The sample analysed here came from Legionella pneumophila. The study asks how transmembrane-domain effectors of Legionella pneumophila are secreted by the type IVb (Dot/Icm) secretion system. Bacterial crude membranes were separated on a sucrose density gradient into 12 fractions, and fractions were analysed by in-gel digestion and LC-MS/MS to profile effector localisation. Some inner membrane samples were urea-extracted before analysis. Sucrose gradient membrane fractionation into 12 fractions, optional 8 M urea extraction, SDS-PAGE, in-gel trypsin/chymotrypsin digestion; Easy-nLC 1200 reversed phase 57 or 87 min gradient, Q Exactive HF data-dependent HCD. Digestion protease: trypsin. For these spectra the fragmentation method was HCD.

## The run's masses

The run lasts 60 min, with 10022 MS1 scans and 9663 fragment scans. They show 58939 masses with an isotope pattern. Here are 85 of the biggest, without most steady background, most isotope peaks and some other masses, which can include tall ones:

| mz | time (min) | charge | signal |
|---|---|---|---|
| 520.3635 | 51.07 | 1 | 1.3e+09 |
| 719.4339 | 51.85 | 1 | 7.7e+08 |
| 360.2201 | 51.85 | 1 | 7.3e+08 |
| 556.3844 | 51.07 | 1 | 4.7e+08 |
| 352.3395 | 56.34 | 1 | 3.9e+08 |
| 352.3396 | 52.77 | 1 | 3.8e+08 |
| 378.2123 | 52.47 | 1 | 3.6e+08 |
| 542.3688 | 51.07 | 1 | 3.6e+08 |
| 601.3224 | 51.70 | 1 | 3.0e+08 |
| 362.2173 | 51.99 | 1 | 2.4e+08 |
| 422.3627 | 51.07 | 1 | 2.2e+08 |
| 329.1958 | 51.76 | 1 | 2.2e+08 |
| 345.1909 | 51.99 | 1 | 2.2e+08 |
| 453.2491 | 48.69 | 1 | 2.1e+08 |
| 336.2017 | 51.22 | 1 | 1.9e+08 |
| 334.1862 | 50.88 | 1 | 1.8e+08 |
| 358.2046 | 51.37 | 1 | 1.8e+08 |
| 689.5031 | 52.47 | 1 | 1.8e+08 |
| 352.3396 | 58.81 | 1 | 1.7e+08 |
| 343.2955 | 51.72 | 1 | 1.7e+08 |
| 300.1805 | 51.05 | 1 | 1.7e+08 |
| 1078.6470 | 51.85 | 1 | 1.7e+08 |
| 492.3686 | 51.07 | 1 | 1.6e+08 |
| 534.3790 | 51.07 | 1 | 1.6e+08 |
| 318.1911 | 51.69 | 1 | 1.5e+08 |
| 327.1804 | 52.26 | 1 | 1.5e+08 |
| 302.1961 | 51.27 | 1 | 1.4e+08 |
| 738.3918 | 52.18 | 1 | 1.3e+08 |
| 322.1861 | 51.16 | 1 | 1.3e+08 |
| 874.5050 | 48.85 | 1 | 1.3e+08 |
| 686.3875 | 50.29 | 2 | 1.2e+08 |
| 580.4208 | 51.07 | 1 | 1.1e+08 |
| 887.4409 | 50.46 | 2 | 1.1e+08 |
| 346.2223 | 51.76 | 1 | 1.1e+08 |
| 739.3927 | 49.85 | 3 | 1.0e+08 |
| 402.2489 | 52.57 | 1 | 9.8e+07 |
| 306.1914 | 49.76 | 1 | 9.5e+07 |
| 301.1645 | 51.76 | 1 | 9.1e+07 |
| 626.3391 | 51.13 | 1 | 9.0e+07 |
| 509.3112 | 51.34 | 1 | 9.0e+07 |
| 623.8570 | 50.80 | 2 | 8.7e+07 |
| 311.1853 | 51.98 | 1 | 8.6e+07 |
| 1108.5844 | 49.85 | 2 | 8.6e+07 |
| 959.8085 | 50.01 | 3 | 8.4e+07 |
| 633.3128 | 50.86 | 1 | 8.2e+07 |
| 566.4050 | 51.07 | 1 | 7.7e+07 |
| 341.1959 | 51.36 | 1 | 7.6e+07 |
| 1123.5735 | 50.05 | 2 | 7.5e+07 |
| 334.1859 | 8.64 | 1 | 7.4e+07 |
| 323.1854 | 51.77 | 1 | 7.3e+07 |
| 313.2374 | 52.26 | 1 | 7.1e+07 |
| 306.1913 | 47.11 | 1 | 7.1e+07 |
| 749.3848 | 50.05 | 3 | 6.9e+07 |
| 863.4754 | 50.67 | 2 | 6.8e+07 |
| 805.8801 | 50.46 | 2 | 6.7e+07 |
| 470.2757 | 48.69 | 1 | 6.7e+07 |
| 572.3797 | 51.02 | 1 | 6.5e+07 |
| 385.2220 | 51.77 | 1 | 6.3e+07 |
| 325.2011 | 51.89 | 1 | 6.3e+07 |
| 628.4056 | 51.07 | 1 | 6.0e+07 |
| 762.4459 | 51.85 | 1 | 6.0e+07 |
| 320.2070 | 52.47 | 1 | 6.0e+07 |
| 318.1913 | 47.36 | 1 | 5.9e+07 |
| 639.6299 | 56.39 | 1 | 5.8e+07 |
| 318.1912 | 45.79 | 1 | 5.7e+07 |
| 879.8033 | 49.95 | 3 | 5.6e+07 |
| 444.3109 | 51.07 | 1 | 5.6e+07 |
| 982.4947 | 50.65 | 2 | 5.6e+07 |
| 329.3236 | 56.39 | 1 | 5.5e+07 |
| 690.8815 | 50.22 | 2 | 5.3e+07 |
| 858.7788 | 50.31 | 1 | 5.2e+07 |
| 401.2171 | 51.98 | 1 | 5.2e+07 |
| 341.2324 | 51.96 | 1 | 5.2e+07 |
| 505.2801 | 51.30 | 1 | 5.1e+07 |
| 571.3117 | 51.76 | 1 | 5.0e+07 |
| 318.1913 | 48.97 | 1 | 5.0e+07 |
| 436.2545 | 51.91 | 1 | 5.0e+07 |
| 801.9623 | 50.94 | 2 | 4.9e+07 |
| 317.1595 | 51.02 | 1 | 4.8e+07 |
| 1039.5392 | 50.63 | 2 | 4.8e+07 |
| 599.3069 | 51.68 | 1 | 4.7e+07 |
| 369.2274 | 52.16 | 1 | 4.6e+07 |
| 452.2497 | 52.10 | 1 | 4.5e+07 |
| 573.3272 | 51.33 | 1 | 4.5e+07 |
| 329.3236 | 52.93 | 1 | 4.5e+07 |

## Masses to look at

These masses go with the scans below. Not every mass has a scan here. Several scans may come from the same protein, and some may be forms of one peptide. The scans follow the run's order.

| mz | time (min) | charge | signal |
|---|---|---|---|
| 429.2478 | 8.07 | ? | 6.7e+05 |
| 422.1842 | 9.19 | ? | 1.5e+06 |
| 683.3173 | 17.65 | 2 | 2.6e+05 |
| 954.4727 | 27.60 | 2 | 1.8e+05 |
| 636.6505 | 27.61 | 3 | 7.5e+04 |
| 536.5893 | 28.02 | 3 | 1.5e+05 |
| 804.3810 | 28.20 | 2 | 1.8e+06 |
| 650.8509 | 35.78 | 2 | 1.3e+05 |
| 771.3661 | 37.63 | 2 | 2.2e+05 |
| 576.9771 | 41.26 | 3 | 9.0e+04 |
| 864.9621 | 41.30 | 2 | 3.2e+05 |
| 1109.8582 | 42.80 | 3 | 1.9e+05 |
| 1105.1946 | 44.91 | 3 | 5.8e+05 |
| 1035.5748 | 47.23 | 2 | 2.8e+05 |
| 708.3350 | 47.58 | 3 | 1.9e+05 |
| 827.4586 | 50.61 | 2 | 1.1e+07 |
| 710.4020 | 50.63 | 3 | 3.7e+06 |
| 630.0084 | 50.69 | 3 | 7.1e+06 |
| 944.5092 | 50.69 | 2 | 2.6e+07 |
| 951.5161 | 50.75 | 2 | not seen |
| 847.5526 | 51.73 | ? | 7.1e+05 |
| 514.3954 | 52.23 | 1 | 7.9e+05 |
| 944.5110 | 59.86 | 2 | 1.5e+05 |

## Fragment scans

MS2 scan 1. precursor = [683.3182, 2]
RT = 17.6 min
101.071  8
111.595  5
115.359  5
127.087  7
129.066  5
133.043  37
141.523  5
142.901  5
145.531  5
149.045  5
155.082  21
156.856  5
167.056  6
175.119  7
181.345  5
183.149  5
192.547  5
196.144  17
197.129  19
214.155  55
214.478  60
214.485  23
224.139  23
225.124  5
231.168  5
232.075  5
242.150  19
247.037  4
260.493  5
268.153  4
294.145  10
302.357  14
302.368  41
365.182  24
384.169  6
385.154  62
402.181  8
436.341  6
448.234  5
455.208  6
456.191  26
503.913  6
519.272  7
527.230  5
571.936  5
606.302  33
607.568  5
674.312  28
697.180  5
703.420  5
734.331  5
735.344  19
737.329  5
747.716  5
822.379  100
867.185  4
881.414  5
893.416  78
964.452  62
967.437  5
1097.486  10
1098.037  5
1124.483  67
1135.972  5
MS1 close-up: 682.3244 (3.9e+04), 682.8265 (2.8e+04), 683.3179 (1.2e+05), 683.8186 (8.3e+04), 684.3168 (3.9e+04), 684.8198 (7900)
Sequence: QLC(cam)AASESAC(cam)IR
Est. probability: 0.99
From: NADH-quinone oxidoreductase (JBJ86_04390, A0AAN5PEI8)
Peak assignments:
101.071  8 (a1)
111.595  5 (?)
115.359  5 (?)
127.087  7 (?)
129.066  5 (?)
133.043  37 (immonium C(cam))
141.523  5 (?)
142.901  5 (?)
145.531  5 (?)
149.045  5 (?)
155.082  21 (?)
156.856  5 (?)
167.056  6 (?)
175.119  7 (y1)
181.345  5 (?)
183.149  5 (?)
192.547  5 (?)
196.144  17 (?)
197.129  19 (?)
214.155  55 (a2)
214.478  60 (?)
214.485  23 (?)
224.139  23 (b2-H2O)
225.124  5 (b2-NH3)
231.168  5 (?)
232.075  5 (internal C(cam)A)
242.150  19 (b2)
247.037  4 (?)
260.493  5 (?)
268.153  4 (?)
294.145  10 (?)
302.357  14 (?)
302.368  41 (?)
365.182  24 (?)
384.169  6 (b3-H2O)
385.154  62 (b3-NH3)
402.181  8 (b3)
436.341  6 (?)
448.234  5 (y3)
455.208  6 (b4-H2O)
456.191  26 (b4-NH3)
503.913  6 (?)
519.272  7 (y4)
527.230  5 (b5-NH3)
571.936  5 (?)
606.302  33 (y5)
607.568  5 (?)
674.312  28 (prec-H2O^2)
697.180  5 (?)
703.420  5 (?)
734.331  5 (?)
735.344  19 (y6)
737.329  5 (?)
747.716  5 (?)
822.379  100 (y7)
867.185  4 (?)
881.414  5 (?)
893.416  78 (y8)
964.452  62 (y9)
967.437  5 (?)
1097.486  10 (?)
1098.037  5 (?)
1124.483  67 (y10)
1135.972  5 (?)

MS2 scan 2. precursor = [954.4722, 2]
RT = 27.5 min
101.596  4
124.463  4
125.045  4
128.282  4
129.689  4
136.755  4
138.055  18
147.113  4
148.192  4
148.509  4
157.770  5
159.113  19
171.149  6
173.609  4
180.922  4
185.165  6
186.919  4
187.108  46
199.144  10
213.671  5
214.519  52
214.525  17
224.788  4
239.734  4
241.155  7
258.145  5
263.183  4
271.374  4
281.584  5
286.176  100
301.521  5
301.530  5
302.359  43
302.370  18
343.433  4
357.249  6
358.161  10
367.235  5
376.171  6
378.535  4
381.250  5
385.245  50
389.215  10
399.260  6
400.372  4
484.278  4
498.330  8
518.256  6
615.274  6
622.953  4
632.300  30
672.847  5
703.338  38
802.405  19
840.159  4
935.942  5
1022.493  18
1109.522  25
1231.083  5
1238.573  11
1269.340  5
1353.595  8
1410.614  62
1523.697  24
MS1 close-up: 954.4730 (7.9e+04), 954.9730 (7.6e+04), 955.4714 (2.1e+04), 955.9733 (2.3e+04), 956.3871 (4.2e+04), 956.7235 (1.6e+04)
Sequence: SVVVLGDESGYVANENQK
Est. probability: 0.99
From: Cytochrome bd-I ubiquinol oxidase subunit CydA (JBJ86_12405, A0AAN5PJI9)
Peak assignments:
101.596  4 (?)
124.463  4 (?)
125.045  4 (?)
128.282  4 (?)
129.689  4 (?)
136.755  4 (?)
138.055  18 (?)
147.113  4 (y1)
148.192  4 (?)
148.509  4 (?)
157.770  5 (?)
159.113  19 (a2)
171.149  6 (internal VV-CO)
173.609  4 (?)
180.922  4 (?)
185.165  6 (?)
186.919  4 (?)
187.108  46 (b2)
199.144  10 (internal VV)
213.671  5 (?)
214.519  52 (?)
214.525  17 (?)
224.788  4 (?)
239.734  4 (?)
241.155  7 (?)
258.145  5 (y2-NH3)
263.183  4 (?)
271.374  4 (?)
281.584  5 (?)
286.176  100 (b3)
301.521  5 (?)
301.530  5 (?)
302.359  43 (?)
302.370  18 (?)
343.433  4 (?)
357.249  6 (a4)
358.161  10 (?)
367.235  5 (b4-H2O)
376.171  6 (?)
378.535  4 (?)
381.250  5 (?)
385.245  50 (b4)
389.215  10 (y3)
399.260  6 (?)
400.372  4 (?)
484.278  4 (?)
498.330  8 (b5)
518.256  6 (y4)
615.274  6 (y5-NH3)
622.953  4 (?)
632.300  30 (y5)
672.847  5 (?)
703.338  38 (y6)
802.405  19 (y7)
840.159  4 (?)
935.942  5 (?)
1022.493  18 (y9)
1109.522  25 (y10)
1231.083  5 (?)
1238.573  11 (y11)
1269.340  5 (?)
1353.595  8 (y12)
1410.614  62 (y13)
1523.697  24 (y14)

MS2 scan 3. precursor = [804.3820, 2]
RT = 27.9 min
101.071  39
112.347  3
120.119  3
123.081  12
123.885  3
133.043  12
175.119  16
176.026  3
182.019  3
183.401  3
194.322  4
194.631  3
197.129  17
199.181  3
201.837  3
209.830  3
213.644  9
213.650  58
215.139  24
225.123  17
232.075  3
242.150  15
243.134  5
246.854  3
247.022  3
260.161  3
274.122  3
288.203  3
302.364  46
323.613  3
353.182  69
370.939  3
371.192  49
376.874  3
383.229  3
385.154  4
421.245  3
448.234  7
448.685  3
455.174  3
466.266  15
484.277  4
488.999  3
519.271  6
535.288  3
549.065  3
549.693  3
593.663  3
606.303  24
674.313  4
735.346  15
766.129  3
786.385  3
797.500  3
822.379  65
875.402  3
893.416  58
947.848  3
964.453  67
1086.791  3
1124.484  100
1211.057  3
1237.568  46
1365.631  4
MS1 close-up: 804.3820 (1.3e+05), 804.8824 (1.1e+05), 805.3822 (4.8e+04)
Relative to scan 1, this peptide measures about 242.13 Da heavier. Shared peaks include scan 1's y3, y4, y5, y6, y7, y8, y9 and y10. Shifted by that mass: scan 1's b2 to 484.28 (b4 here).
Sequence: ELQLC(cam)AASESAC(cam)IR
Est. probability: 0.99
From: NADH-quinone oxidoreductase (JBJ86_04390, A0AAN5PEI8)
Peak assignments:
101.071  39 (immonium Q)
112.347  3 (?)
120.119  3 (?)
123.081  12 (?)
123.885  3 (?)
133.043  12 (immonium C(cam))
175.119  16 (y1)
176.026  3 (?)
182.019  3 (?)
183.401  3 (?)
194.322  4 (?)
194.631  3 (?)
197.129  17 (?)
199.181  3 (?)
201.837  3 (?)
209.830  3 (?)
213.644  9 (?)
213.650  58 (?)
215.139  24 (a2)
225.123  17 (b2-H2O)
232.075  3 (internal C(cam)A)
242.150  15 (internal LQ)
243.134  5 (b2)
246.854  3 (?)
247.022  3 (?)
260.161  3 (?)
274.122  3 (internal LC(cam))
288.203  3 (y2)
302.364  46 (?)
323.613  3 (?)
353.182  69 (b3-H2O)
370.939  3 (?)
371.192  49 (b3)
376.874  3 (?)
383.229  3 (?)
385.154  4 (?)
421.245  3 (?)
448.234  7 (y3)
448.685  3 (?)
455.174  3 (?)
466.266  15 (b4-H2O)
484.277  4 (b4)
488.999  3 (?)
519.271  6 (y4)
535.288  3 (?)
549.065  3 (?)
549.693  3 (?)
593.663  3 (?)
606.303  24 (y5)
674.313  4 (y12-H2O^2)
735.346  15 (y6)
766.129  3 (?)
786.385  3 (b7)
797.500  3 (?)
822.379  65 (y7)
875.402  3 (y8-H2O)
893.416  58 (y8)
947.848  3 (?)
964.453  67 (y9)
1086.791  3 (?)
1124.484  100 (y10)
1211.057  3 (?)
1237.568  46 (y11)
1365.631  4 (y12)

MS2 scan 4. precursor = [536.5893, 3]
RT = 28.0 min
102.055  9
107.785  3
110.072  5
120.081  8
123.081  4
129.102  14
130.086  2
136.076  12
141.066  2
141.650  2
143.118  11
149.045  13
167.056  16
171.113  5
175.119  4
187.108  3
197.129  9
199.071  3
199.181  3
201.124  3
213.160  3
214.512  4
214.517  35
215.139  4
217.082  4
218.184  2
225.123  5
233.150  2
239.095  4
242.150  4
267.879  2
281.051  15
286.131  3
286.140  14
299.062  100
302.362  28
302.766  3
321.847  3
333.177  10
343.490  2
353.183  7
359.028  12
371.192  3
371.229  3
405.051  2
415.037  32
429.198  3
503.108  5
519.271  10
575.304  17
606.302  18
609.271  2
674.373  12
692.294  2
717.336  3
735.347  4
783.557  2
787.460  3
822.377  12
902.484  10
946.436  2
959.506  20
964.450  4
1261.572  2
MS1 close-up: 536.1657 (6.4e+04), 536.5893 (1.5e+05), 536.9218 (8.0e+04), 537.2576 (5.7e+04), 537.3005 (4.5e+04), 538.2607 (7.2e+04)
Same neutral mass as scan 3, at another charge and at about the same time. Recurring here: scan 3's b3, y1, y4, y5, y6, y7 and y9.
Sequence: ELQLC(cam)AASESAC(cam)IR
Est. probability: 0.90
From: NADH-quinone oxidoreductase (JBJ86_04390, A0AAN5PEI8)
Peak assignments:
102.055  9 (a1)
107.785  3 (?)
110.072  5 (?)
120.081  8 (?)
123.081  4 (?)
129.102  14 (?)
130.086  2 (?)
136.076  12 (?)
141.066  2 (?)
141.650  2 (?)
143.118  11 (?)
149.045  13 (?)
167.056  16 (?)
171.113  5 (?)
175.119  4 (y1)
187.108  3 (?)
197.129  9 (?)
199.071  3 (?)
199.181  3 (?)
201.124  3 (?)
213.160  3 (?)
214.512  4 (?)
214.517  35 (?)
215.139  4 (a2)
217.082  4 (?)
218.184  2 (?)
225.123  5 (b2-H2O)
233.150  2 (?)
239.095  4 (?)
242.150  4 (?)
267.879  2 (?)
281.051  15 (?)
286.131  3 (?)
286.140  14 (?)
299.062  100 (?)
302.362  28 (?)
302.766  3 (?)
321.847  3 (?)
333.177  10 (?)
343.490  2 (?)
353.183  7 (b3-H2O)
359.028  12 (?)
371.192  3 (b3)
371.229  3 (?)
405.051  2 (?)
415.037  32 (?)
429.198  3 (?)
503.108  5 (?)
519.271  10 (y4)
575.304  17 (?)
606.302  18 (y5)
609.271  2 (?)
674.373  12 (?)
692.294  2 (?)
717.336  3 (y6-H2O)
735.347  4 (y6)
783.557  2 (?)
787.460  3 (?)
822.377  12 (y7)
902.484  10 (?)
946.436  2 (y9-H2O)
959.506  20 (?)
964.450  4 (y9)
1261.572  2 (?)
Likely co-fragmented peptide: LGDLVLEGEK, charge 2, m/z 536.80; its peaks: b2 171.11, b3 286.14, y3 333.18, y5 575.30, y6 674.37, y7 787.46, y8 902.48, y9 959.51

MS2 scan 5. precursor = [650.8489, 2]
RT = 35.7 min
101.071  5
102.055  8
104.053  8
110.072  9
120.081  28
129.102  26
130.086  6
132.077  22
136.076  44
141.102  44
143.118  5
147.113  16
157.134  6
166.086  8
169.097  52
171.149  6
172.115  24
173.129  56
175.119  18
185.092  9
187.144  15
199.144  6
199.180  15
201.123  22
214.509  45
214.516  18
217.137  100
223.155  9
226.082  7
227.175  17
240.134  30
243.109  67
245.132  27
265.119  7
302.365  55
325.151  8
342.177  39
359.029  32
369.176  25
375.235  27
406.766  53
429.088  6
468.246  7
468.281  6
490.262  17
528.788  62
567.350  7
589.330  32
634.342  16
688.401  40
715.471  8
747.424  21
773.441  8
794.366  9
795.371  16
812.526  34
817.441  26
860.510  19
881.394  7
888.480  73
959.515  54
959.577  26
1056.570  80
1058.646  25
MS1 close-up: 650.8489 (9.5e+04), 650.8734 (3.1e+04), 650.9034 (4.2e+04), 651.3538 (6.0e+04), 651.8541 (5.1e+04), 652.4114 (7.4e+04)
Sequence: MIPAAEVVDLSR
Est. probability: 0.99
From: Cytochrome bd-I ubiquinol oxidase subunit CydA (JBJ86_12405, A0AAN5PJI9)
Peak assignments:
101.071  5 (?)
102.055  8 (immonium E)
104.053  8 (immonium M)
110.072  9 (?)
120.081  28 (?)
129.102  26 (?)
130.086  6 (?)
132.077  22 (?)
136.076  44 (?)
141.102  44 (?)
143.118  5 (?)
147.113  16 (?)
157.134  6 (?)
166.086  8 (?)
169.097  52 (?)
171.149  6 (?)
172.115  24 (?)
173.129  56 (?)
175.119  18 (y1)
185.092  9 (?)
187.144  15 (?)
199.144  6 (?)
199.180  15 (?)
201.123  22 (?)
214.509  45 (?)
214.516  18 (?)
217.137  100 (a2)
223.155  9 (?)
226.082  7 (?)
227.175  17 (?)
240.134  30 (internal PAA)
243.109  67 (?)
245.132  27 (b2)
265.119  7 (?)
302.365  55 (?)
325.151  8 (?)
342.177  39 (?)
359.029  32 (?)
369.176  25 (internal PAAE)
375.235  27 (y3)
406.766  53 (?)
429.088  6 (?)
468.246  7 (internal PAAEV)
468.281  6 (?)
490.262  17 (y4)
528.788  62 (y10^2)
567.350  7 (?)
589.330  32 (y5)
634.342  16 (?)
688.401  40 (y6)
715.471  8 (?)
747.424  21 (?)
773.441  8 (?)
794.366  9 (?)
795.371  16 (?)
812.526  34 (?)
817.441  26 (y7)
860.510  19 (?)
881.394  7 (?)
888.480  73 (y8)
959.515  54 (y9)
959.577  26 (?)
1056.570  80 (y10)
1058.646  25 (?)

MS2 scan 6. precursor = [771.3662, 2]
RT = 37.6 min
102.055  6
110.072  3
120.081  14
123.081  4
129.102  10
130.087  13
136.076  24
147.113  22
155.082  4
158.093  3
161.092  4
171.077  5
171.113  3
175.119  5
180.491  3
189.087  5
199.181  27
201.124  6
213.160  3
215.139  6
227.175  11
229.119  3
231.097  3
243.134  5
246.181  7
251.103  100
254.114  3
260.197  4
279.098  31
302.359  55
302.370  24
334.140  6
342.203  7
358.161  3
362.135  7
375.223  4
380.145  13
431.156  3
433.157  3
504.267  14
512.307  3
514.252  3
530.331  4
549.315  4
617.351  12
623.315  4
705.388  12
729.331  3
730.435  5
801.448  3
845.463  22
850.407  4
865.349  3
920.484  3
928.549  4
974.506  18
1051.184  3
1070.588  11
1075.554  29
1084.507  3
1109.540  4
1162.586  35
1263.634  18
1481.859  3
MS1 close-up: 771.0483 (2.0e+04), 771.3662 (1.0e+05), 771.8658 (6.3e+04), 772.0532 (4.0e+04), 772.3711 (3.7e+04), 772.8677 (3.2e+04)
Sequence: DYTSTEDILEEVK
Est. probability: 0.99
From: NADH-quinone oxidoreductase (JBJ86_04390, A0AAN5PEI8)
Peak assignments:
102.055  6 (immonium E)
110.072  3 (?)
120.081  14 (?)
123.081  4 (?)
129.102  10 (y1-H2O)
130.087  13 (y1-NH3)
136.076  24 (immonium Y)
147.113  22 (y1)
155.082  4 (?)
158.093  3 (?)
161.092  4 (internal TS-CO)
171.077  5 (internal TS-H2O)
171.113  3 (?)
175.119  5 (?)
180.491  3 (?)
189.087  5 (internal TS)
199.181  27 (internal IL-CO)
201.124  6 (internal DI-CO)
213.160  3 (?)
215.139  6 (internal LE-CO)
227.175  11 (internal IL)
229.119  3 (internal DI)
231.097  3 (internal TE)
243.134  5 (internal LE)
246.181  7 (y2)
251.103  100 (a2)
254.114  3 (?)
260.197  4 (?)
279.098  31 (b2)
302.359  55 (?)
302.370  24 (?)
334.140  6 (?)
342.203  7 (internal DIL)
358.161  3 (internal EDI)
362.135  7 (b3-H2O)
375.223  4 (y3)
380.145  13 (b3)
431.156  3 (?)
433.157  3 (internal STED)
504.267  14 (y4)
512.307  3 (?)
514.252  3 (?)
530.331  4 (?)
549.315  4 (?)
617.351  12 (y5)
623.315  4 (y11-H2O^2)
705.388  12 (?)
729.331  3 (?)
730.435  5 (y6)
801.448  3 (?)
845.463  22 (y7)
850.407  4 (?)
865.349  3 (?)
920.484  3 (?)
928.549  4 (?)
974.506  18 (y8)
1051.184  3 (?)
1070.588  11 (?)
1075.554  29 (y9)
1084.507  3 (?)
1109.540  4 (?)
1162.586  35 (y10)
1263.634  18 (y11)
1481.859  3 (?)

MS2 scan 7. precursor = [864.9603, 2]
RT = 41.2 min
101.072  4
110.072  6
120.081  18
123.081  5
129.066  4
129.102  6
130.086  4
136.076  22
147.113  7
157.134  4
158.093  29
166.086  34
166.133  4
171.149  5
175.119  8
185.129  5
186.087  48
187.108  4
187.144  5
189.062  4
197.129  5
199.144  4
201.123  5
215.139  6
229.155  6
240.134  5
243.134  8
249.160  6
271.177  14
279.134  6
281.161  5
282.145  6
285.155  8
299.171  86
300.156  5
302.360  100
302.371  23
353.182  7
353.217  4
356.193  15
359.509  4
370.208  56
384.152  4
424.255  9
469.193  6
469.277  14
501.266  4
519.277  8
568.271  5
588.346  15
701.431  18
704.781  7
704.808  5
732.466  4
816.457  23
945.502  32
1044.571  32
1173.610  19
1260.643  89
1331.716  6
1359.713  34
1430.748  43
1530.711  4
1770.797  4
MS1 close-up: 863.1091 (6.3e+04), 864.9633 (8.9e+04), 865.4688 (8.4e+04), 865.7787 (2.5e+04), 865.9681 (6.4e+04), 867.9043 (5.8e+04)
Sequence: NAIAVSEVEDLNSVIR
Est. probability: 0.99
From: Phospholipase (NCTC12000_00639, A0A378K5C4)
Peak assignments:
101.072  4 (?)
110.072  6 (?)
120.081  18 (?)
123.081  5 (?)
129.066  4 (?)
129.102  6 (?)
130.086  4 (?)
136.076  22 (?)
147.113  7 (?)
157.134  4 (internal AI-CO)
158.093  29 (a2)
166.086  34 (?)
166.133  4 (?)
171.149  5 (?)
175.119  8 (y1)
185.129  5 (internal AI)
186.087  48 (b2)
187.108  4 (internal VS)
187.144  5 (?)
189.062  4 (?)
197.129  5 (?)
199.144  4 (?)
201.123  5 (?)
215.139  6 (?)
229.155  6 (?)
240.134  5 (?)
243.134  8 (?)
249.160  6 (?)
271.177  14 (a3)
279.134  6 (?)
281.161  5 (b3-H2O)
282.145  6 (b3-NH3)
285.155  8 (?)
299.171  86 (b3)
300.156  5 (?)
302.360  100 (?)
302.371  23 (?)
353.182  7 (b4-NH3)
353.217  4 (?)
356.193  15 (?)
359.509  4 (?)
370.208  56 (b4)
384.152  4 (?)
424.255  9 (?)
469.193  6 (?)
469.277  14 (b5)
501.266  4 (?)
519.277  8 (?)
568.271  5 (?)
588.346  15 (y5)
701.431  18 (y6)
704.781  7 (?)
704.808  5 (?)
732.466  4 (?)
816.457  23 (y7)
945.502  32 (y8)
1044.571  32 (y9)
1173.610  19 (y10)
1260.643  89 (y11)
1331.716  6 (?)
1359.713  34 (y12)
1430.748  43 (y13)
1530.711  4 (?)
1770.797  4 (?)

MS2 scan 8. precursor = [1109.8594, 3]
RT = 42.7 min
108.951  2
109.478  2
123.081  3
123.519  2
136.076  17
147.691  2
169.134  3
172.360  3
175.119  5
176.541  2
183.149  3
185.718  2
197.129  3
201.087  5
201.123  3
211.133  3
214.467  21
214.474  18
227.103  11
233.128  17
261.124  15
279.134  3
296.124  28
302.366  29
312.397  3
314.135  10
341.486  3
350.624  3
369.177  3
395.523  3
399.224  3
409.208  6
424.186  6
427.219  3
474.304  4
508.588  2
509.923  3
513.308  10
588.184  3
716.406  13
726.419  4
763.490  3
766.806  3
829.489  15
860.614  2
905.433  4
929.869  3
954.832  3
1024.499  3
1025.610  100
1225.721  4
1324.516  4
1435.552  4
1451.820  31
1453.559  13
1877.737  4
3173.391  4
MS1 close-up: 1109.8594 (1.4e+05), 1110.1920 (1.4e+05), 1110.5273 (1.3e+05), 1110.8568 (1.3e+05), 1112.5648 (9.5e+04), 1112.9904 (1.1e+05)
Sequence: EAVSM(ox)TMEHEYEPYYPESLPVINQSLVR
Est. probability: 0.45
Also possible: EAVSMTM(ox)EHEYEPYYPESLPVINQSLVR (0.40)
These differ only in where the modification sits.
From: NADH-quinone oxidoreductase (JBJ86_04390, A0AAN5PEI8)
Peak assignments (best match):
108.951  2 (?)
109.478  2 (?)
123.081  3 (?)
123.519  2 (?)
136.076  17 (immonium Y)
147.691  2 (?)
169.134  3 (internal PV-CO)
172.360  3 (?)
175.119  5 (y1)
176.541  2 (?)
183.149  3 (?)
185.718  2 (?)
197.129  3 (internal PV)
201.087  5 (b2)
201.123  3 (internal SL)
211.133  3 (?)
214.467  21 (?)
214.474  18 (?)
227.103  11 (internal EP)
233.128  17 (internal PY-CO)
261.124  15 (internal PY)
279.134  3 (?)
296.124  28 (internal PES-H2O)
302.366  29 (?)
312.397  3 (?)
314.135  10 (internal PES)
341.486  3 (?)
350.624  3 (?)
369.177  3 (b4-H2O)
395.523  3 (?)
399.224  3 (?)
409.208  6 (?)
424.186  6 (internal PYY)
427.219  3 (internal PESL)
474.304  4 (y4)
508.588  2 (?)
509.923  3 (?)
513.308  10 (y9^2)
588.184  3 (?)
716.406  13 (y6)
726.419  4 (y13^2)
763.490  3 (?)
766.806  3 (b13-H2O^2)
829.489  15 (y7)
860.614  2 (?)
905.433  4 (?)
929.869  3 (b15-H2O^2)
954.832  3 (?)
1024.499  3 (?)
1025.610  100 (y9)
1225.721  4 (y11)
1324.516  4 (b11)
1435.552  4 (b12-H2O)
1451.820  31 (y13)
1453.559  13 (b12)
1877.737  4 (?)
3173.391  4 (?)

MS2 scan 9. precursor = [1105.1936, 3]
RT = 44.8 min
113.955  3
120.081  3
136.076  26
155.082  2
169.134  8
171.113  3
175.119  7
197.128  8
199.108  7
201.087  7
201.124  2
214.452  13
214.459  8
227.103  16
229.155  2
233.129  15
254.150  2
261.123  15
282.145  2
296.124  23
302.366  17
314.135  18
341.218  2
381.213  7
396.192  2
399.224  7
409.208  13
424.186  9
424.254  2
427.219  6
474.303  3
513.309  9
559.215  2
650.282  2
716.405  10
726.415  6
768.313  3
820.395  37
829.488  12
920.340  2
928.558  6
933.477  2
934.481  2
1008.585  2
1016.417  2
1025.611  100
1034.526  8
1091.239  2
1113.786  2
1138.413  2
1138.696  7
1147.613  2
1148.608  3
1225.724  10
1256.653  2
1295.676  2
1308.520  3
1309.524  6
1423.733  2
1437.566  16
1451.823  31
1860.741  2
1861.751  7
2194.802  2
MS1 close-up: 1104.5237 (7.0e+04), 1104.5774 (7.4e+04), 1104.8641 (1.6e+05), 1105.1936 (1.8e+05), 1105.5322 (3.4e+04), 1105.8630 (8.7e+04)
Sequence: EAVSMTMEHEYEPYYPESLPVINQSLVR via the M+2 peak
Est. probability: 0.90
From: NADH-quinone oxidoreductase (JBJ86_04390, A0AAN5PEI8)
Peak assignments:
113.955  3 (?)
120.081  3 (?)
136.076  26 (immonium Y)
155.082  2 (?)
169.134  8 (internal PV-CO)
171.113  3 (internal AV)
175.119  7 (y1)
197.128  8 (internal PV)
199.108  7 (internal EP-CO)
201.087  7 (b2)
201.124  2 (internal SL)
214.452  13 (?)
214.459  8 (?)
227.103  16 (internal EP)
229.155  2 (?)
233.129  15 (internal PY-CO)
254.150  2 (?)
261.123  15 (internal PY)
282.145  2 (b3-H2O)
296.124  23 (internal PES-H2O)
302.366  17 (?)
314.135  18 (internal PES)
341.218  2 (?)
381.213  7 (?)
396.192  2 (?)
399.224  7 (?)
409.208  13 (?)
424.186  9 (internal PYY)
424.254  2 (internal PVIN)
427.219  6 (internal PESL)
474.303  3 (y4)
513.309  9 (y9^2)
559.215  2 (internal EHEY)
650.282  2 (internal PYYPE)
716.405  10 (y6)
726.415  6 (y13^2)
768.313  3 (?)
820.395  37 (?)
829.488  12 (y7)
920.340  2 (?)
928.558  6 (y8)
933.477  2 (?)
934.481  2 (?)
1008.585  2 (y9-NH3)
1016.417  2 (b9)
1025.611  100 (y9)
1034.526  8 (?)
1091.239  2 (?)
1113.786  2 (?)
1138.413  2 (?)
1138.696  7 (y10)
1147.613  2 (?)
1148.608  3 (?)
1225.724  10 (y11)
1256.653  2 (?)
1295.676  2 (?)
1308.520  3 (b11)
1309.524  6 (b11 M+1)
1423.733  2 (?)
1437.566  16 (b12)
1451.823  31 (y13)
1860.741  2 (b15)
1861.751  7 (b15 M+1)
2194.802  2 (?)

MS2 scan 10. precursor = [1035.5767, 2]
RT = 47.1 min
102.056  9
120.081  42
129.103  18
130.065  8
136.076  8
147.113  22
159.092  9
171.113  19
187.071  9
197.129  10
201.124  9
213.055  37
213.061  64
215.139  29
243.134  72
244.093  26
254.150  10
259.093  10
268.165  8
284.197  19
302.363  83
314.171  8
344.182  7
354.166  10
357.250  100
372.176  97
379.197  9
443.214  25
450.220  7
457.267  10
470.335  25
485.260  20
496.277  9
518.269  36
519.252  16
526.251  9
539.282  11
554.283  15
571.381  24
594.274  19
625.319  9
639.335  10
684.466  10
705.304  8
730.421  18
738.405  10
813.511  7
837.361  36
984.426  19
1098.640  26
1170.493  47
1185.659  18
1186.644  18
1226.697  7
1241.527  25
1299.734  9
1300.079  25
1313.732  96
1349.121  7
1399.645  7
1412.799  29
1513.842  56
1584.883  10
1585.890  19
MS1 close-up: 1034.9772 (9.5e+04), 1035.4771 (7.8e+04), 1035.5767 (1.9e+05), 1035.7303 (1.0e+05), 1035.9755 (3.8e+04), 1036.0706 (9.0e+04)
Sequence: LEEIATVSQGDIEITLPLK via the M+1 peak
Est. probability: 0.99
From: NADH-quinone oxidoreductase (JBJ86_04390, A0AAN5PEI8)
Peak assignments:
102.056  9 (immonium E)
120.081  42 (?)
129.103  18 (y1-H2O)
130.065  8 (?)
136.076  8 (?)
147.113  22 (y1)
159.092  9 (?)
171.113  19 (?)
187.071  9 (?)
197.129  10 (?)
201.124  9 (internal TV)
213.055  37 (?)
213.061  64 (?)
215.139  29 (a2)
243.134  72 (b2)
244.093  26 (?)
254.150  10 (?)
259.093  10 (internal EE)
268.165  8 (?)
284.197  19 (?)
302.363  83 (?)
314.171  8 (internal EIA)
344.182  7 (a3)
354.166  10 (b3-H2O)
357.250  100 (y3)
372.176  97 (b3)
379.197  9 (?)
443.214  25 (internal EEIA)
450.220  7 (?)
457.267  10 (a4)
470.335  25 (y4)
485.260  20 (b4)
496.277  9 (?)
518.269  36 (?)
519.252  16 (?)
526.251  9 (?)
539.282  11 (?)
554.283  15 (?)
571.381  24 (y5)
594.274  19 (?)
625.319  9 (?)
639.335  10 (b6-H2O)
684.466  10 (y6)
705.304  8 (?)
730.421  18 (?)
738.405  10 (b7-H2O)
813.511  7 (y7)
837.361  36 (?)
984.426  19 (?)
1098.640  26 (y10)
1170.493  47 (?)
1185.659  18 (?)
1186.644  18 (?)
1226.697  7 (y11)
1241.527  25 (?)
1299.734  9 (?)
1300.079  25 (?)
1313.732  96 (y12)
1349.121  7 (?)
1399.645  7 (?)
1412.799  29 (y13)
1513.842  56 (y14)
1584.883  10 (y15)
1585.890  19 (y15 M+1)

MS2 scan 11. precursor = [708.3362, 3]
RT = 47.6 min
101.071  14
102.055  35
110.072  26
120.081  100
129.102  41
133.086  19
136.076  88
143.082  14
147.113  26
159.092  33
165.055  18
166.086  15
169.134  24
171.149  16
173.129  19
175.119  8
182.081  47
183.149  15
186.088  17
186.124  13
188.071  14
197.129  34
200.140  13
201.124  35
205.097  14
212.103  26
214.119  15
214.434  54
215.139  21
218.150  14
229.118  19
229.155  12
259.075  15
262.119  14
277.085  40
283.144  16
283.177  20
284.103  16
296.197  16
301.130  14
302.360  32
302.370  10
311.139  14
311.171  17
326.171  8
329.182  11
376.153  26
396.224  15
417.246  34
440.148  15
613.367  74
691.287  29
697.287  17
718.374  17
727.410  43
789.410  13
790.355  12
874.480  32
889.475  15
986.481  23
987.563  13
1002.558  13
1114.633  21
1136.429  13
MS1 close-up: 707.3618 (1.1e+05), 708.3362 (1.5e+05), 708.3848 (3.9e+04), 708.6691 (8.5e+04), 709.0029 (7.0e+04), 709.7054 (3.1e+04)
Sequence: M(ox)EVSSFYEM(ox)LFNPVAQAK
Est. probability: 0.99
From: Cytochrome bd-I ubiquinol oxidase subunit CydA (JBJ86_12405, A0AAN5PJI9)
Peak assignments:
101.071  14 (immonium Q)
102.055  35 (immonium E)
110.072  26 (?)
120.081  100 (immonium F)
129.102  41 (y1-H2O)
133.086  19 (?)
136.076  88 (immonium Y)
143.082  14 (?)
147.113  26 (y1)
159.092  33 (?)
165.055  18 (?)
166.086  15 (?)
169.134  24 (?)
171.149  16 (?)
173.129  19 (?)
175.119  8 (?)
182.081  47 (?)
183.149  15 (?)
186.088  17 (?)
186.124  13 (?)
188.071  14 (?)
197.129  34 (?)
200.140  13 (y2-H2O)
201.124  35 (y2-NH3)
205.097  14 (?)
212.103  26 (?)
214.119  15 (?)
214.434  54 (?)
215.139  21 (?)
218.150  14 (y2)
229.118  19 (?)
229.155  12 (?)
259.075  15 (b2-H2O)
262.119  14 (?)
277.085  40 (b2)
283.144  16 (?)
283.177  20 (?)
284.103  16 (?)
296.197  16 (?)
301.130  14 (?)
302.360  32 (?)
302.370  10 (?)
311.139  14 (?)
311.171  17 (internal NPV)
326.171  8 (?)
329.182  11 (y3-NH3)
376.153  26 (b3)
396.224  15 (internal PVAQ)
417.246  34 (y4)
440.148  15 (internal YEM(ox))
613.367  74 (y6)
691.287  29 (?)
697.287  17 (b6)
718.374  17 (?)
727.410  43 (y7)
789.410  13 (?)
790.355  12 (?)
874.480  32 (y8)
889.475  15 (?)
986.481  23 (?)
987.563  13 (y9)
1002.558  13 (?)
1114.633  21 (?)
1136.429  13 (b9)

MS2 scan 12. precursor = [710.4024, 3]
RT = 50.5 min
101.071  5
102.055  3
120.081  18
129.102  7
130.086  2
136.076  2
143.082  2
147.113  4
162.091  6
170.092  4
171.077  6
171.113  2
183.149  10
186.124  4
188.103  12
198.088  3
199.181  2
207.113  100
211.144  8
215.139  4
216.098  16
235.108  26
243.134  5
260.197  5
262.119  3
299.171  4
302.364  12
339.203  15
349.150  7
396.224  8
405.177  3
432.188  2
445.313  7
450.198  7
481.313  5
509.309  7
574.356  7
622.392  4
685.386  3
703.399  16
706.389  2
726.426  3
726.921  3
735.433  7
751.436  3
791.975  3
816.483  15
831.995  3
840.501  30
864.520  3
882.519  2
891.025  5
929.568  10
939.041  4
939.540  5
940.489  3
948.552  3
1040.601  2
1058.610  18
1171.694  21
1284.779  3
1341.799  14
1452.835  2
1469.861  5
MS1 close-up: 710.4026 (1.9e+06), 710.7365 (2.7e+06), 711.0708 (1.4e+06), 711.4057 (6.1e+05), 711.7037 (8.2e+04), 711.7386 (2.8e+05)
Sequence: SFNTPLQGIIELIEEGKLK
Est. probability: 0.99
From: Cytochrome bd-I ubiquinol oxidase subunit CydA (JBJ86_12405, A0AAN5PJI9)
Peak assignments:
101.071  5 (immonium Q)
102.055  3 (immonium E)
120.081  18 (immonium F)
129.102  7 (y1-H2O)
130.086  2 (y1-NH3)
136.076  2 (?)
143.082  2 (?)
147.113  4 (y1)
162.091  6 (?)
170.092  4 (?)
171.077  6 (?)
171.113  2 (internal GI)
183.149  10 (internal PL-CO)
186.124  4 (internal GK)
188.103  12 (internal NT-CO)
198.088  3 (internal NT-H2O)
199.181  2 (?)
207.113  100 (a2)
211.144  8 (internal PL)
215.139  4 (internal IE-CO)
216.098  16 (internal NT)
235.108  26 (b2)
243.134  5 (internal IE)
260.197  5 (y2)
262.119  3 (internal FN)
299.171  4 (internal LQG)
302.364  12 (?)
339.203  15 (internal PLQ)
349.150  7 (b3)
396.224  8 (internal PLQG)
405.177  3 (?)
432.188  2 (b4-H2O)
445.313  7 (y4)
450.198  7 (b4)
481.313  5 (?)
509.309  7 (internal PLQGI)
574.356  7 (y5)
622.392  4 (internal PLQGII)
685.386  3 (y6-H2O)
703.399  16 (y6)
706.389  2 (?)
726.426  3 (y13-H2O^2)
726.921  3 (y13-NH3^2)
735.433  7 (y13^2)
751.436  3 (?)
791.975  3 (y14^2)
816.483  15 (y7)
831.995  3 (y15-NH3^2)
840.501  30 (y15^2)
864.520  3 (?)
882.519  2 (y16-NH3^2)
891.025  5 (y16^2)
929.568  10 (y8)
939.041  4 (y17-H2O^2)
939.540  5 (y17-NH3^2)
940.489  3 (b9-H2O)
948.552  3 (?)
1040.601  2 (y9-H2O)
1058.610  18 (y9)
1171.694  21 (y10)
1284.779  3 (y11)
1341.799  14 (y12)
1452.835  2 (y13-NH3)
1469.861  5 (y13)

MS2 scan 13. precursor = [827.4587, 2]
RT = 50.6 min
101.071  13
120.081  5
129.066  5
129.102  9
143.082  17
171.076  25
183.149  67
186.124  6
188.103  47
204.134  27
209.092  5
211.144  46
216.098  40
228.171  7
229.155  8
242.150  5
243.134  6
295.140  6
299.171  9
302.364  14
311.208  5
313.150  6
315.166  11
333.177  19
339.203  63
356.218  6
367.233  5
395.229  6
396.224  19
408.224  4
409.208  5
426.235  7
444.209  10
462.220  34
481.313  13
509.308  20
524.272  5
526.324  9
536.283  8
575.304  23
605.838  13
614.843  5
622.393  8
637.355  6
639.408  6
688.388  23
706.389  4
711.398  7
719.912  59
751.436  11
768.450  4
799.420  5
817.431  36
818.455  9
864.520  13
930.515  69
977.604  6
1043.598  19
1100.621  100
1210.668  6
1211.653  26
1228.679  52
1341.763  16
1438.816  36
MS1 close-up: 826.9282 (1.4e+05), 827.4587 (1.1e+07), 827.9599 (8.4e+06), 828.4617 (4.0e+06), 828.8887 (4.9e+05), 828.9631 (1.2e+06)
Sequence: NTPLQGIIELIEEGK
Est. probability: 0.99
From: Cytochrome bd-I ubiquinol oxidase subunit CydA (JBJ86_12405, A0AAN5PJI9)
Peak assignments:
101.071  13 (immonium Q)
120.081  5 (?)
129.066  5 (?)
129.102  9 (y1-H2O)
143.082  17 (?)
171.076  25 (?)
183.149  67 (internal PL-CO)
186.124  6 (y2-H2O)
188.103  47 (a2)
204.134  27 (y2)
209.092  5 (?)
211.144  46 (internal PL)
216.098  40 (b2)
228.171  7 (?)
229.155  8 (?)
242.150  5 (internal LQ)
243.134  6 (internal IE)
295.140  6 (b3-H2O)
299.171  9 (internal LQG)
302.364  14 (?)
311.208  5 (?)
313.150  6 (b3)
315.166  11 (y3-H2O)
333.177  19 (y3)
339.203  63 (internal PLQ)
356.218  6 (internal IIE)
367.233  5 (?)
395.229  6 (?)
396.224  19 (internal PLQG)
408.224  4 (b4-H2O)
409.208  5 (b4-NH3)
426.235  7 (b4)
444.209  10 (y4-H2O)
462.220  34 (y4)
481.313  13 (?)
509.308  20 (internal PLQGI)
524.272  5 (?)
526.324  9 (?)
536.283  8 (b5-H2O)
575.304  23 (y5)
605.838  13 (y11-H2O^2)
614.843  5 (y11^2)
622.393  8 (internal PLQGII)
637.355  6 (?)
639.408  6 (?)
688.388  23 (y6)
706.389  4 (b7-H2O)
711.398  7 (y13-NH3^2)
719.912  59 (y13^2)
751.436  11 (?)
768.450  4 (?)
799.420  5 (y7-H2O)
817.431  36 (y7)
818.455  9 (prec-H2O^2)
864.520  13 (?)
930.515  69 (y8)
977.604  6 (?)
1043.598  19 (y9)
1100.621  100 (y10)
1210.668  6 (y11-H2O)
1211.653  26 (y11-NH3)
1228.679  52 (y11)
1341.763  16 (y12)
1438.816  36 (y13)

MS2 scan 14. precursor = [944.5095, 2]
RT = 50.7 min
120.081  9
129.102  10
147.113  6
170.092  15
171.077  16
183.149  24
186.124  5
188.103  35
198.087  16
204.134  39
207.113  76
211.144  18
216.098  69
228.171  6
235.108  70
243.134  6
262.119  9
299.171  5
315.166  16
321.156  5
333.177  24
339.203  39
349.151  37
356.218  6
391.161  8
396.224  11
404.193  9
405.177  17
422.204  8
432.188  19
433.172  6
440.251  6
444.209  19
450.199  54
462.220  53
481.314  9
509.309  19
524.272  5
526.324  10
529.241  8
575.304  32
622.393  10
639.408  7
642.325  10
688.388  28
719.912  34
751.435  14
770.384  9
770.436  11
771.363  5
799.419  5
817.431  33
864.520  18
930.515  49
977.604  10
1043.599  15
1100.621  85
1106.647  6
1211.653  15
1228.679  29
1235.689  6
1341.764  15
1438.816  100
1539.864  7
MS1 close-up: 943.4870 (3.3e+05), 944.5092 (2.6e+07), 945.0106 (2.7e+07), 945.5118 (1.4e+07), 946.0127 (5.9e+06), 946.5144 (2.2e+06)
Relative to scan 13, this peptide measures about 234.10 Da heavier. Recurring here: scan 13's y7, y8, y9, y10, y11, y12, y13 and y13^2. Shifted by that mass: scan 13's b2 to 450.20 (b4 here).
Sequence: SFNTPLQGIIELIEEGK
Est. probability: 0.99
From: Cytochrome bd-I ubiquinol oxidase subunit CydA (JBJ86_12405, A0AAN5PJI9)
Peak assignments:
120.081  9 (immonium F)
129.102  10 (y1-H2O)
147.113  6 (y1)
170.092  15 (?)
171.077  16 (?)
183.149  24 (internal PL-CO)
186.124  5 (y2-H2O)
188.103  35 (internal NT-CO)
198.087  16 (internal NT-H2O)
204.134  39 (y2)
207.113  76 (a2)
211.144  18 (internal PL)
216.098  69 (internal NT)
228.171  6 (?)
235.108  70 (b2)
243.134  6 (internal IE)
262.119  9 (internal FN)
299.171  5 (internal LQG)
315.166  16 (y3-H2O)
321.156  5 (a3)
333.177  24 (y3)
339.203  39 (internal PLQ)
349.151  37 (b3)
356.218  6 (internal IIE)
391.161  8 (?)
396.224  11 (internal PLQG)
404.193  9 (?)
405.177  17 (?)
422.204  8 (a4)
432.188  19 (b4-H2O)
433.172  6 (b4-NH3)
440.251  6 (internal TPLQ)
444.209  19 (y4-H2O)
450.199  54 (b4)
462.220  53 (y4)
481.314  9 (?)
509.309  19 (internal PLQGI)
524.272  5 (?)
526.324  10 (?)
529.241  8 (b5-H2O)
575.304  32 (y5)
622.393  10 (internal PLQGII)
639.408  7 (?)
642.325  10 (b6-H2O)
688.388  28 (y6)
719.912  34 (y13^2)
751.435  14 (?)
770.384  9 (b7-H2O)
770.436  11 (y14^2)
771.363  5 (b7-NH3)
799.419  5 (y7-H2O)
817.431  33 (y7)
864.520  18 (?)
930.515  49 (y8)
977.604  10 (?)
1043.599  15 (y9)
1100.621  85 (y10)
1106.647  6 (?)
1211.653  15 (y11-NH3)
1228.679  29 (y11)
1235.689  6 (?)
1341.764  15 (y12)
1438.816  100 (y13)
1539.864  7 (y14)

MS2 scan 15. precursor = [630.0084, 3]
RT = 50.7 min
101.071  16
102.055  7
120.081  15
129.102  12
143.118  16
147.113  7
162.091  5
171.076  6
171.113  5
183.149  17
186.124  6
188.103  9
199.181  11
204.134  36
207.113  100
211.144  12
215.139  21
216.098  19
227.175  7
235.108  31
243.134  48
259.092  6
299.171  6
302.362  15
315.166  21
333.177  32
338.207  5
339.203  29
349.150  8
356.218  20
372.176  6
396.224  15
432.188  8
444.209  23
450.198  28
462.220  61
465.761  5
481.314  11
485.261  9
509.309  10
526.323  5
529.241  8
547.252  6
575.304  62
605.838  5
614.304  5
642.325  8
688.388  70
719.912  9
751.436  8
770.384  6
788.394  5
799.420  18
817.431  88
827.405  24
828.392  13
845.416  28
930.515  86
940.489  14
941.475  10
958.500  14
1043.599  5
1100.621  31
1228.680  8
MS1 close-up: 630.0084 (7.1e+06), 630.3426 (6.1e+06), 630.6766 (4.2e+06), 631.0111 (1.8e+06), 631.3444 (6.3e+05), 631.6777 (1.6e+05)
Same neutral mass as scan 14, in a different charge state and at about the same time. Shared peaks include scan 14's y5, y6, y7, y8, y9, y10, y11 and y13^2.
Sequence: SFNTPLQGIIELIEEGK
Est. probability: 0.99
From: Cytochrome bd-I ubiquinol oxidase subunit CydA (JBJ86_12405, A0AAN5PJI9)
Peak assignments:
101.071  16 (immonium Q)
102.055  7 (immonium E)
120.081  15 (immonium F)
129.102  12 (y1-H2O)
143.118  16 (internal GI-CO)
147.113  7 (y1)
162.091  5 (?)
171.076  6 (?)
171.113  5 (internal GI)
183.149  17 (internal PL-CO)
186.124  6 (y2-H2O)
188.103  9 (internal NT-CO)
199.181  11 (internal II-CO)
204.134  36 (y2)
207.113  100 (a2)
211.144  12 (internal PL)
215.139  21 (internal IE-CO)
216.098  19 (internal NT)
227.175  7 (internal II)
235.108  31 (b2)
243.134  48 (internal IE)
259.092  6 (internal EE)
299.171  6 (internal LQG)
302.362  15 (?)
315.166  21 (y3-H2O)
333.177  32 (y3)
338.207  5 (internal IIE-H2O)
339.203  29 (internal PLQ)
349.150  8 (b3)
356.218  20 (internal IIE)
372.176  6 (internal IEE)
396.224  15 (internal PLQG)
432.188  8 (b4-H2O)
444.209  23 (y4-H2O)
450.198  28 (b4)
462.220  61 (y4)
465.761  5 (y8^2)
481.314  11 (?)
485.261  9 (internal ELIE)
509.309  10 (internal PLQGI)
526.323  5 (?)
529.241  8 (b5-H2O)
547.252  6 (b5)
575.304  62 (y5)
605.838  5 (y11-H2O^2)
614.304  5 (?)
642.325  8 (b6-H2O)
688.388  70 (y6)
719.912  9 (y13^2)
751.436  8 (?)
770.384  6 (b7-H2O)
788.394  5 (b7)
799.420  18 (y7-H2O)
817.431  88 (y7)
827.405  24 (b8-H2O)
828.392  13 (b8-NH3)
845.416  28 (b8)
930.515  86 (y8)
940.489  14 (b9-H2O)
941.475  10 (b9-NH3)
958.500  14 (b9)
1043.599  5 (y9)
1100.621  31 (y10)
1228.680  8 (y11)

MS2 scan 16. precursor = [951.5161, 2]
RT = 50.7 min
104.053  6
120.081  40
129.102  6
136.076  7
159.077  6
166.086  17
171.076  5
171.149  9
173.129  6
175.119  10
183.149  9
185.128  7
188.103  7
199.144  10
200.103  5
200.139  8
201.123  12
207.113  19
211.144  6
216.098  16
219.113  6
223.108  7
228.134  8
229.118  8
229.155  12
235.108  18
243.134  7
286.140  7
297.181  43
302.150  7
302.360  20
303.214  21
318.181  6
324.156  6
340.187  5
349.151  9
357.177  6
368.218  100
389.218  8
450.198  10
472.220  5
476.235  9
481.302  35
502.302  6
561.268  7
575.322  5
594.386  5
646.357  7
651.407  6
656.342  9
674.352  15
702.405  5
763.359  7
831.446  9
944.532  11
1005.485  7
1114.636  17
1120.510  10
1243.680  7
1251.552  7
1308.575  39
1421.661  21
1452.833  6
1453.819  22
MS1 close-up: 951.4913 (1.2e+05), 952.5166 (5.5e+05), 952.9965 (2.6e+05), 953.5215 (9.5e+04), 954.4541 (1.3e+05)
Sequence: SFNTPLQGIIELIEE(me)GK
Est. probability: 0.35
Also possible: SFNTPLQGIIELIE(me)EGK (0.35); anything else (0.30)
These differ only in where the modification sits.
From: Cytochrome bd-I ubiquinol oxidase subunit CydA (JBJ86_12405, A0AAN5PJI9), if the peptide is right
Peak assignments (best match):
104.053  6 (?)
120.081  40 (immonium F)
129.102  6 (y1-H2O)
136.076  7 (?)
159.077  6 (?)
166.086  17 (?)
171.076  5 (?)
171.149  9 (?)
173.129  6 (?)
175.119  10 (?)
183.149  9 (?)
185.128  7 (?)
188.103  7 (?)
199.144  10 (?)
200.103  5 (?)
200.139  8 (?)
201.123  12 (?)
207.113  19 (a2)
211.144  6 (?)
216.098  16 (?)
219.113  6 (?)
223.108  7 (?)
228.134  8 (?)
229.118  8 (?)
229.155  12 (?)
235.108  18 (b2)
243.134  7 (?)
286.140  7 (?)
297.181  43 (?)
302.150  7 (?)
302.360  20 (?)
303.214  21 (?)
318.181  6 (?)
324.156  6 (?)
340.187  5 (?)
349.151  9 (b3)
357.177  6 (?)
368.218  100 (?)
389.218  8 (?)
450.198  10 (b4)
472.220  5 (?)
476.235  9 (y4)
481.302  35 (?)
502.302  6 (?)
561.268  7 (?)
575.322  5 (?)
594.386  5 (?)
646.357  7 (?)
651.407  6 (?)
656.342  9 (?)
674.352  15 (?)
702.405  5 (y6)
763.359  7 (?)
831.446  9 (y7)
944.532  11 (y8)
1005.485  7 (?)
1114.636  17 (y10)
1120.510  10 (?)
1243.680  7 (?)
1251.552  7 (?)
1308.575  39 (?)
1421.661  21 (?)
1452.833  6 (y13)
1453.819  22 (?)

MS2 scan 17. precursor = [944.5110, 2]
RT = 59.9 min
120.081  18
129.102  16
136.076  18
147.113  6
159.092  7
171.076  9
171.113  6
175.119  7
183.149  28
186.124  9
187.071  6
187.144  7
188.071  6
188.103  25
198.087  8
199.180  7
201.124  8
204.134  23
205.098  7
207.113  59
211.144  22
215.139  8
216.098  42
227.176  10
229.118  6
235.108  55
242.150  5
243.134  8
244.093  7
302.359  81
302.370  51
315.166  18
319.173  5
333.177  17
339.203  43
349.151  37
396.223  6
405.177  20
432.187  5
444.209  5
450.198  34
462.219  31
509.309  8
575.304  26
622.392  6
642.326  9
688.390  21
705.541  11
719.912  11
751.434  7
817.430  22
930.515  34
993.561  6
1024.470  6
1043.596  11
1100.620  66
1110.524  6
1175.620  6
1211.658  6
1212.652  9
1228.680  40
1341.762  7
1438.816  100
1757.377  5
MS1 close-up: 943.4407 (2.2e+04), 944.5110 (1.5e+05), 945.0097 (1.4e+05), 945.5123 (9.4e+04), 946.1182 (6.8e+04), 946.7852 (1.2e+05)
Same precursor as scan 14, but 9 min later. The peaks in common include scan 14's y7, y8, y9, y10, y11, y12, y13 and y13^2.
Sequence: SFNTPLQGIIELIEEGK
Est. probability: 0.99
From: Cytochrome bd-I ubiquinol oxidase subunit CydA (JBJ86_12405, A0AAN5PJI9)
Peak assignments:
120.081  18 (immonium F)
129.102  16 (y1-H2O)
136.076  18 (?)
147.113  6 (y1)
159.092  7 (?)
171.076  9 (?)
171.113  6 (internal GI)
175.119  7 (?)
183.149  28 (internal PL-CO)
186.124  9 (y2-H2O)
187.071  6 (internal EG)
187.144  7 (?)
188.071  6 (?)
188.103  25 (internal NT-CO)
198.087  8 (internal NT-H2O)
199.180  7 (internal II-CO)
201.124  8 (?)
204.134  23 (y2)
205.098  7 (?)
207.113  59 (a2)
211.144  22 (internal PL)
215.139  8 (internal IE-CO)
216.098  42 (internal NT)
227.176  10 (internal II)
229.118  6 (?)
235.108  55 (b2)
242.150  5 (internal LQ)
243.134  8 (internal IE)
244.093  7 (?)
302.359  81 (?)
302.370  51 (?)
315.166  18 (y3-H2O)
319.173  5 (?)
333.177  17 (y3)
339.203  43 (internal PLQ)
349.151  37 (b3)
396.223  6 (internal PLQG)
405.177  20 (?)
432.187  5 (b4-H2O)
444.209  5 (y4-H2O)
450.198  34 (b4)
462.219  31 (y4)
509.309  8 (internal PLQGI)
575.304  26 (y5)
622.392  6 (internal PLQGII)
642.326  9 (b6-H2O)
688.390  21 (y6)
705.541  11 (?)
719.912  11 (y13^2)
751.434  7 (?)
817.430  22 (y7)
930.515  34 (y8)
993.561  6 (?)
1024.470  6 (?)
1043.596  11 (y9)
1100.620  66 (y10)
1110.524  6 (?)
1175.620  6 (?)
1211.658  6 (y11-NH3)
1212.652  9 (?)
1228.680  40 (y11)
1341.762  7 (y12)
1438.816  100 (y13)
1757.377  5 (?)

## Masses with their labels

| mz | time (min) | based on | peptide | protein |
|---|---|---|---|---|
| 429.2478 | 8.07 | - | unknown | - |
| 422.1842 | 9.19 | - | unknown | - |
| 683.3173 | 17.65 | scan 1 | QLC(cam)AASESAC(cam)IR | NADH-quinone oxidoreductase (A0AAN5PEI8) |
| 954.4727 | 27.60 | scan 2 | SVVVLGDESGYVANENQK | Cytochrome bd-I ubiquinol oxidase subunit CydA (A0AAN5PJI9) |
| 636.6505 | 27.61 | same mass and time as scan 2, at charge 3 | SVVVLGDESGYVANENQK | Cytochrome bd-I ubiquinol oxidase subunit CydA (A0AAN5PJI9) |
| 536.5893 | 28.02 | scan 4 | ELQLC(cam)AASESAC(cam)IR | NADH-quinone oxidoreductase (A0AAN5PEI8) |
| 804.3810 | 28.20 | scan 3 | ELQLC(cam)AASESAC(cam)IR | NADH-quinone oxidoreductase (A0AAN5PEI8) |
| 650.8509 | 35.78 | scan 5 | MIPAAEVVDLSR | Cytochrome bd-I ubiquinol oxidase subunit CydA (A0AAN5PJI9) |
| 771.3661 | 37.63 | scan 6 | DYTSTEDILEEVK | NADH-quinone oxidoreductase (A0AAN5PEI8) |
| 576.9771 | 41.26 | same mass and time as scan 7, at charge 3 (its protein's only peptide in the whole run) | NAIAVSEVEDLNSVIR | Phospholipase (A0A378K5C4) (rests on one peptide) |
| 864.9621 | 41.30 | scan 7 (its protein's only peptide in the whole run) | NAIAVSEVEDLNSVIR | Phospholipase (A0A378K5C4) (rests on one peptide) |
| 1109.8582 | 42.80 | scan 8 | EAVSM(ox)TMEHEYEPYYPESLPVINQSLVR (site uncertain) | NADH-quinone oxidoreductase (A0AAN5PEI8) |
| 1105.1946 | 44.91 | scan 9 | EAVSMTMEHEYEPYYPESLPVINQSLVR via the M+2 peak | NADH-quinone oxidoreductase (A0AAN5PEI8) |
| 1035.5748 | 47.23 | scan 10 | LEEIATVSQGDIEITLPLK via the M+1 peak | NADH-quinone oxidoreductase (A0AAN5PEI8) |
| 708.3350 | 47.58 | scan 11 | M(ox)EVSSFYEM(ox)LFNPVAQAK | Cytochrome bd-I ubiquinol oxidase subunit CydA (A0AAN5PJI9) |
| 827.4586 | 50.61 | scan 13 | NTPLQGIIELIEEGK | Cytochrome bd-I ubiquinol oxidase subunit CydA (A0AAN5PJI9) |
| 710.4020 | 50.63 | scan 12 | SFNTPLQGIIELIEEGKLK | Cytochrome bd-I ubiquinol oxidase subunit CydA (A0AAN5PJI9) |
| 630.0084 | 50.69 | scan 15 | SFNTPLQGIIELIEEGK | Cytochrome bd-I ubiquinol oxidase subunit CydA (A0AAN5PJI9) |
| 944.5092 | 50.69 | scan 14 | SFNTPLQGIIELIEEGK | Cytochrome bd-I ubiquinol oxidase subunit CydA (A0AAN5PJI9) |
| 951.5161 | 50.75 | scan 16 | SFNTPLQGIIELIEE(me)GK (only a guess) | Cytochrome bd-I ubiquinol oxidase subunit CydA (A0AAN5PJI9), if the peptide is right |
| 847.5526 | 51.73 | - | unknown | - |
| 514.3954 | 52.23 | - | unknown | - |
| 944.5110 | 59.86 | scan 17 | SFNTPLQGIIELIEEGK | Cytochrome bd-I ubiquinol oxidase subunit CydA (A0AAN5PJI9) |

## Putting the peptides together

- Scans 1, 3, 4, 6, 8, 9 and 10: 5 peptides of NADH-quinone oxidoreductase (JBJ86_04390, A0AAN5PEI8). These scans cover residues 650-690, 708-721 and 732-750 of its 783 residues.
- Scans 2, 5, 11, 12, 13, 14, 15 and 17: 6 peptides of Cytochrome bd-I ubiquinol oxidase subunit CydA (JBJ86_12405, A0AAN5PJI9). These scans cover residues 1-12, 169-186, 236-253 and 302-320 of its 510 residues. Scan 16 may belong here too.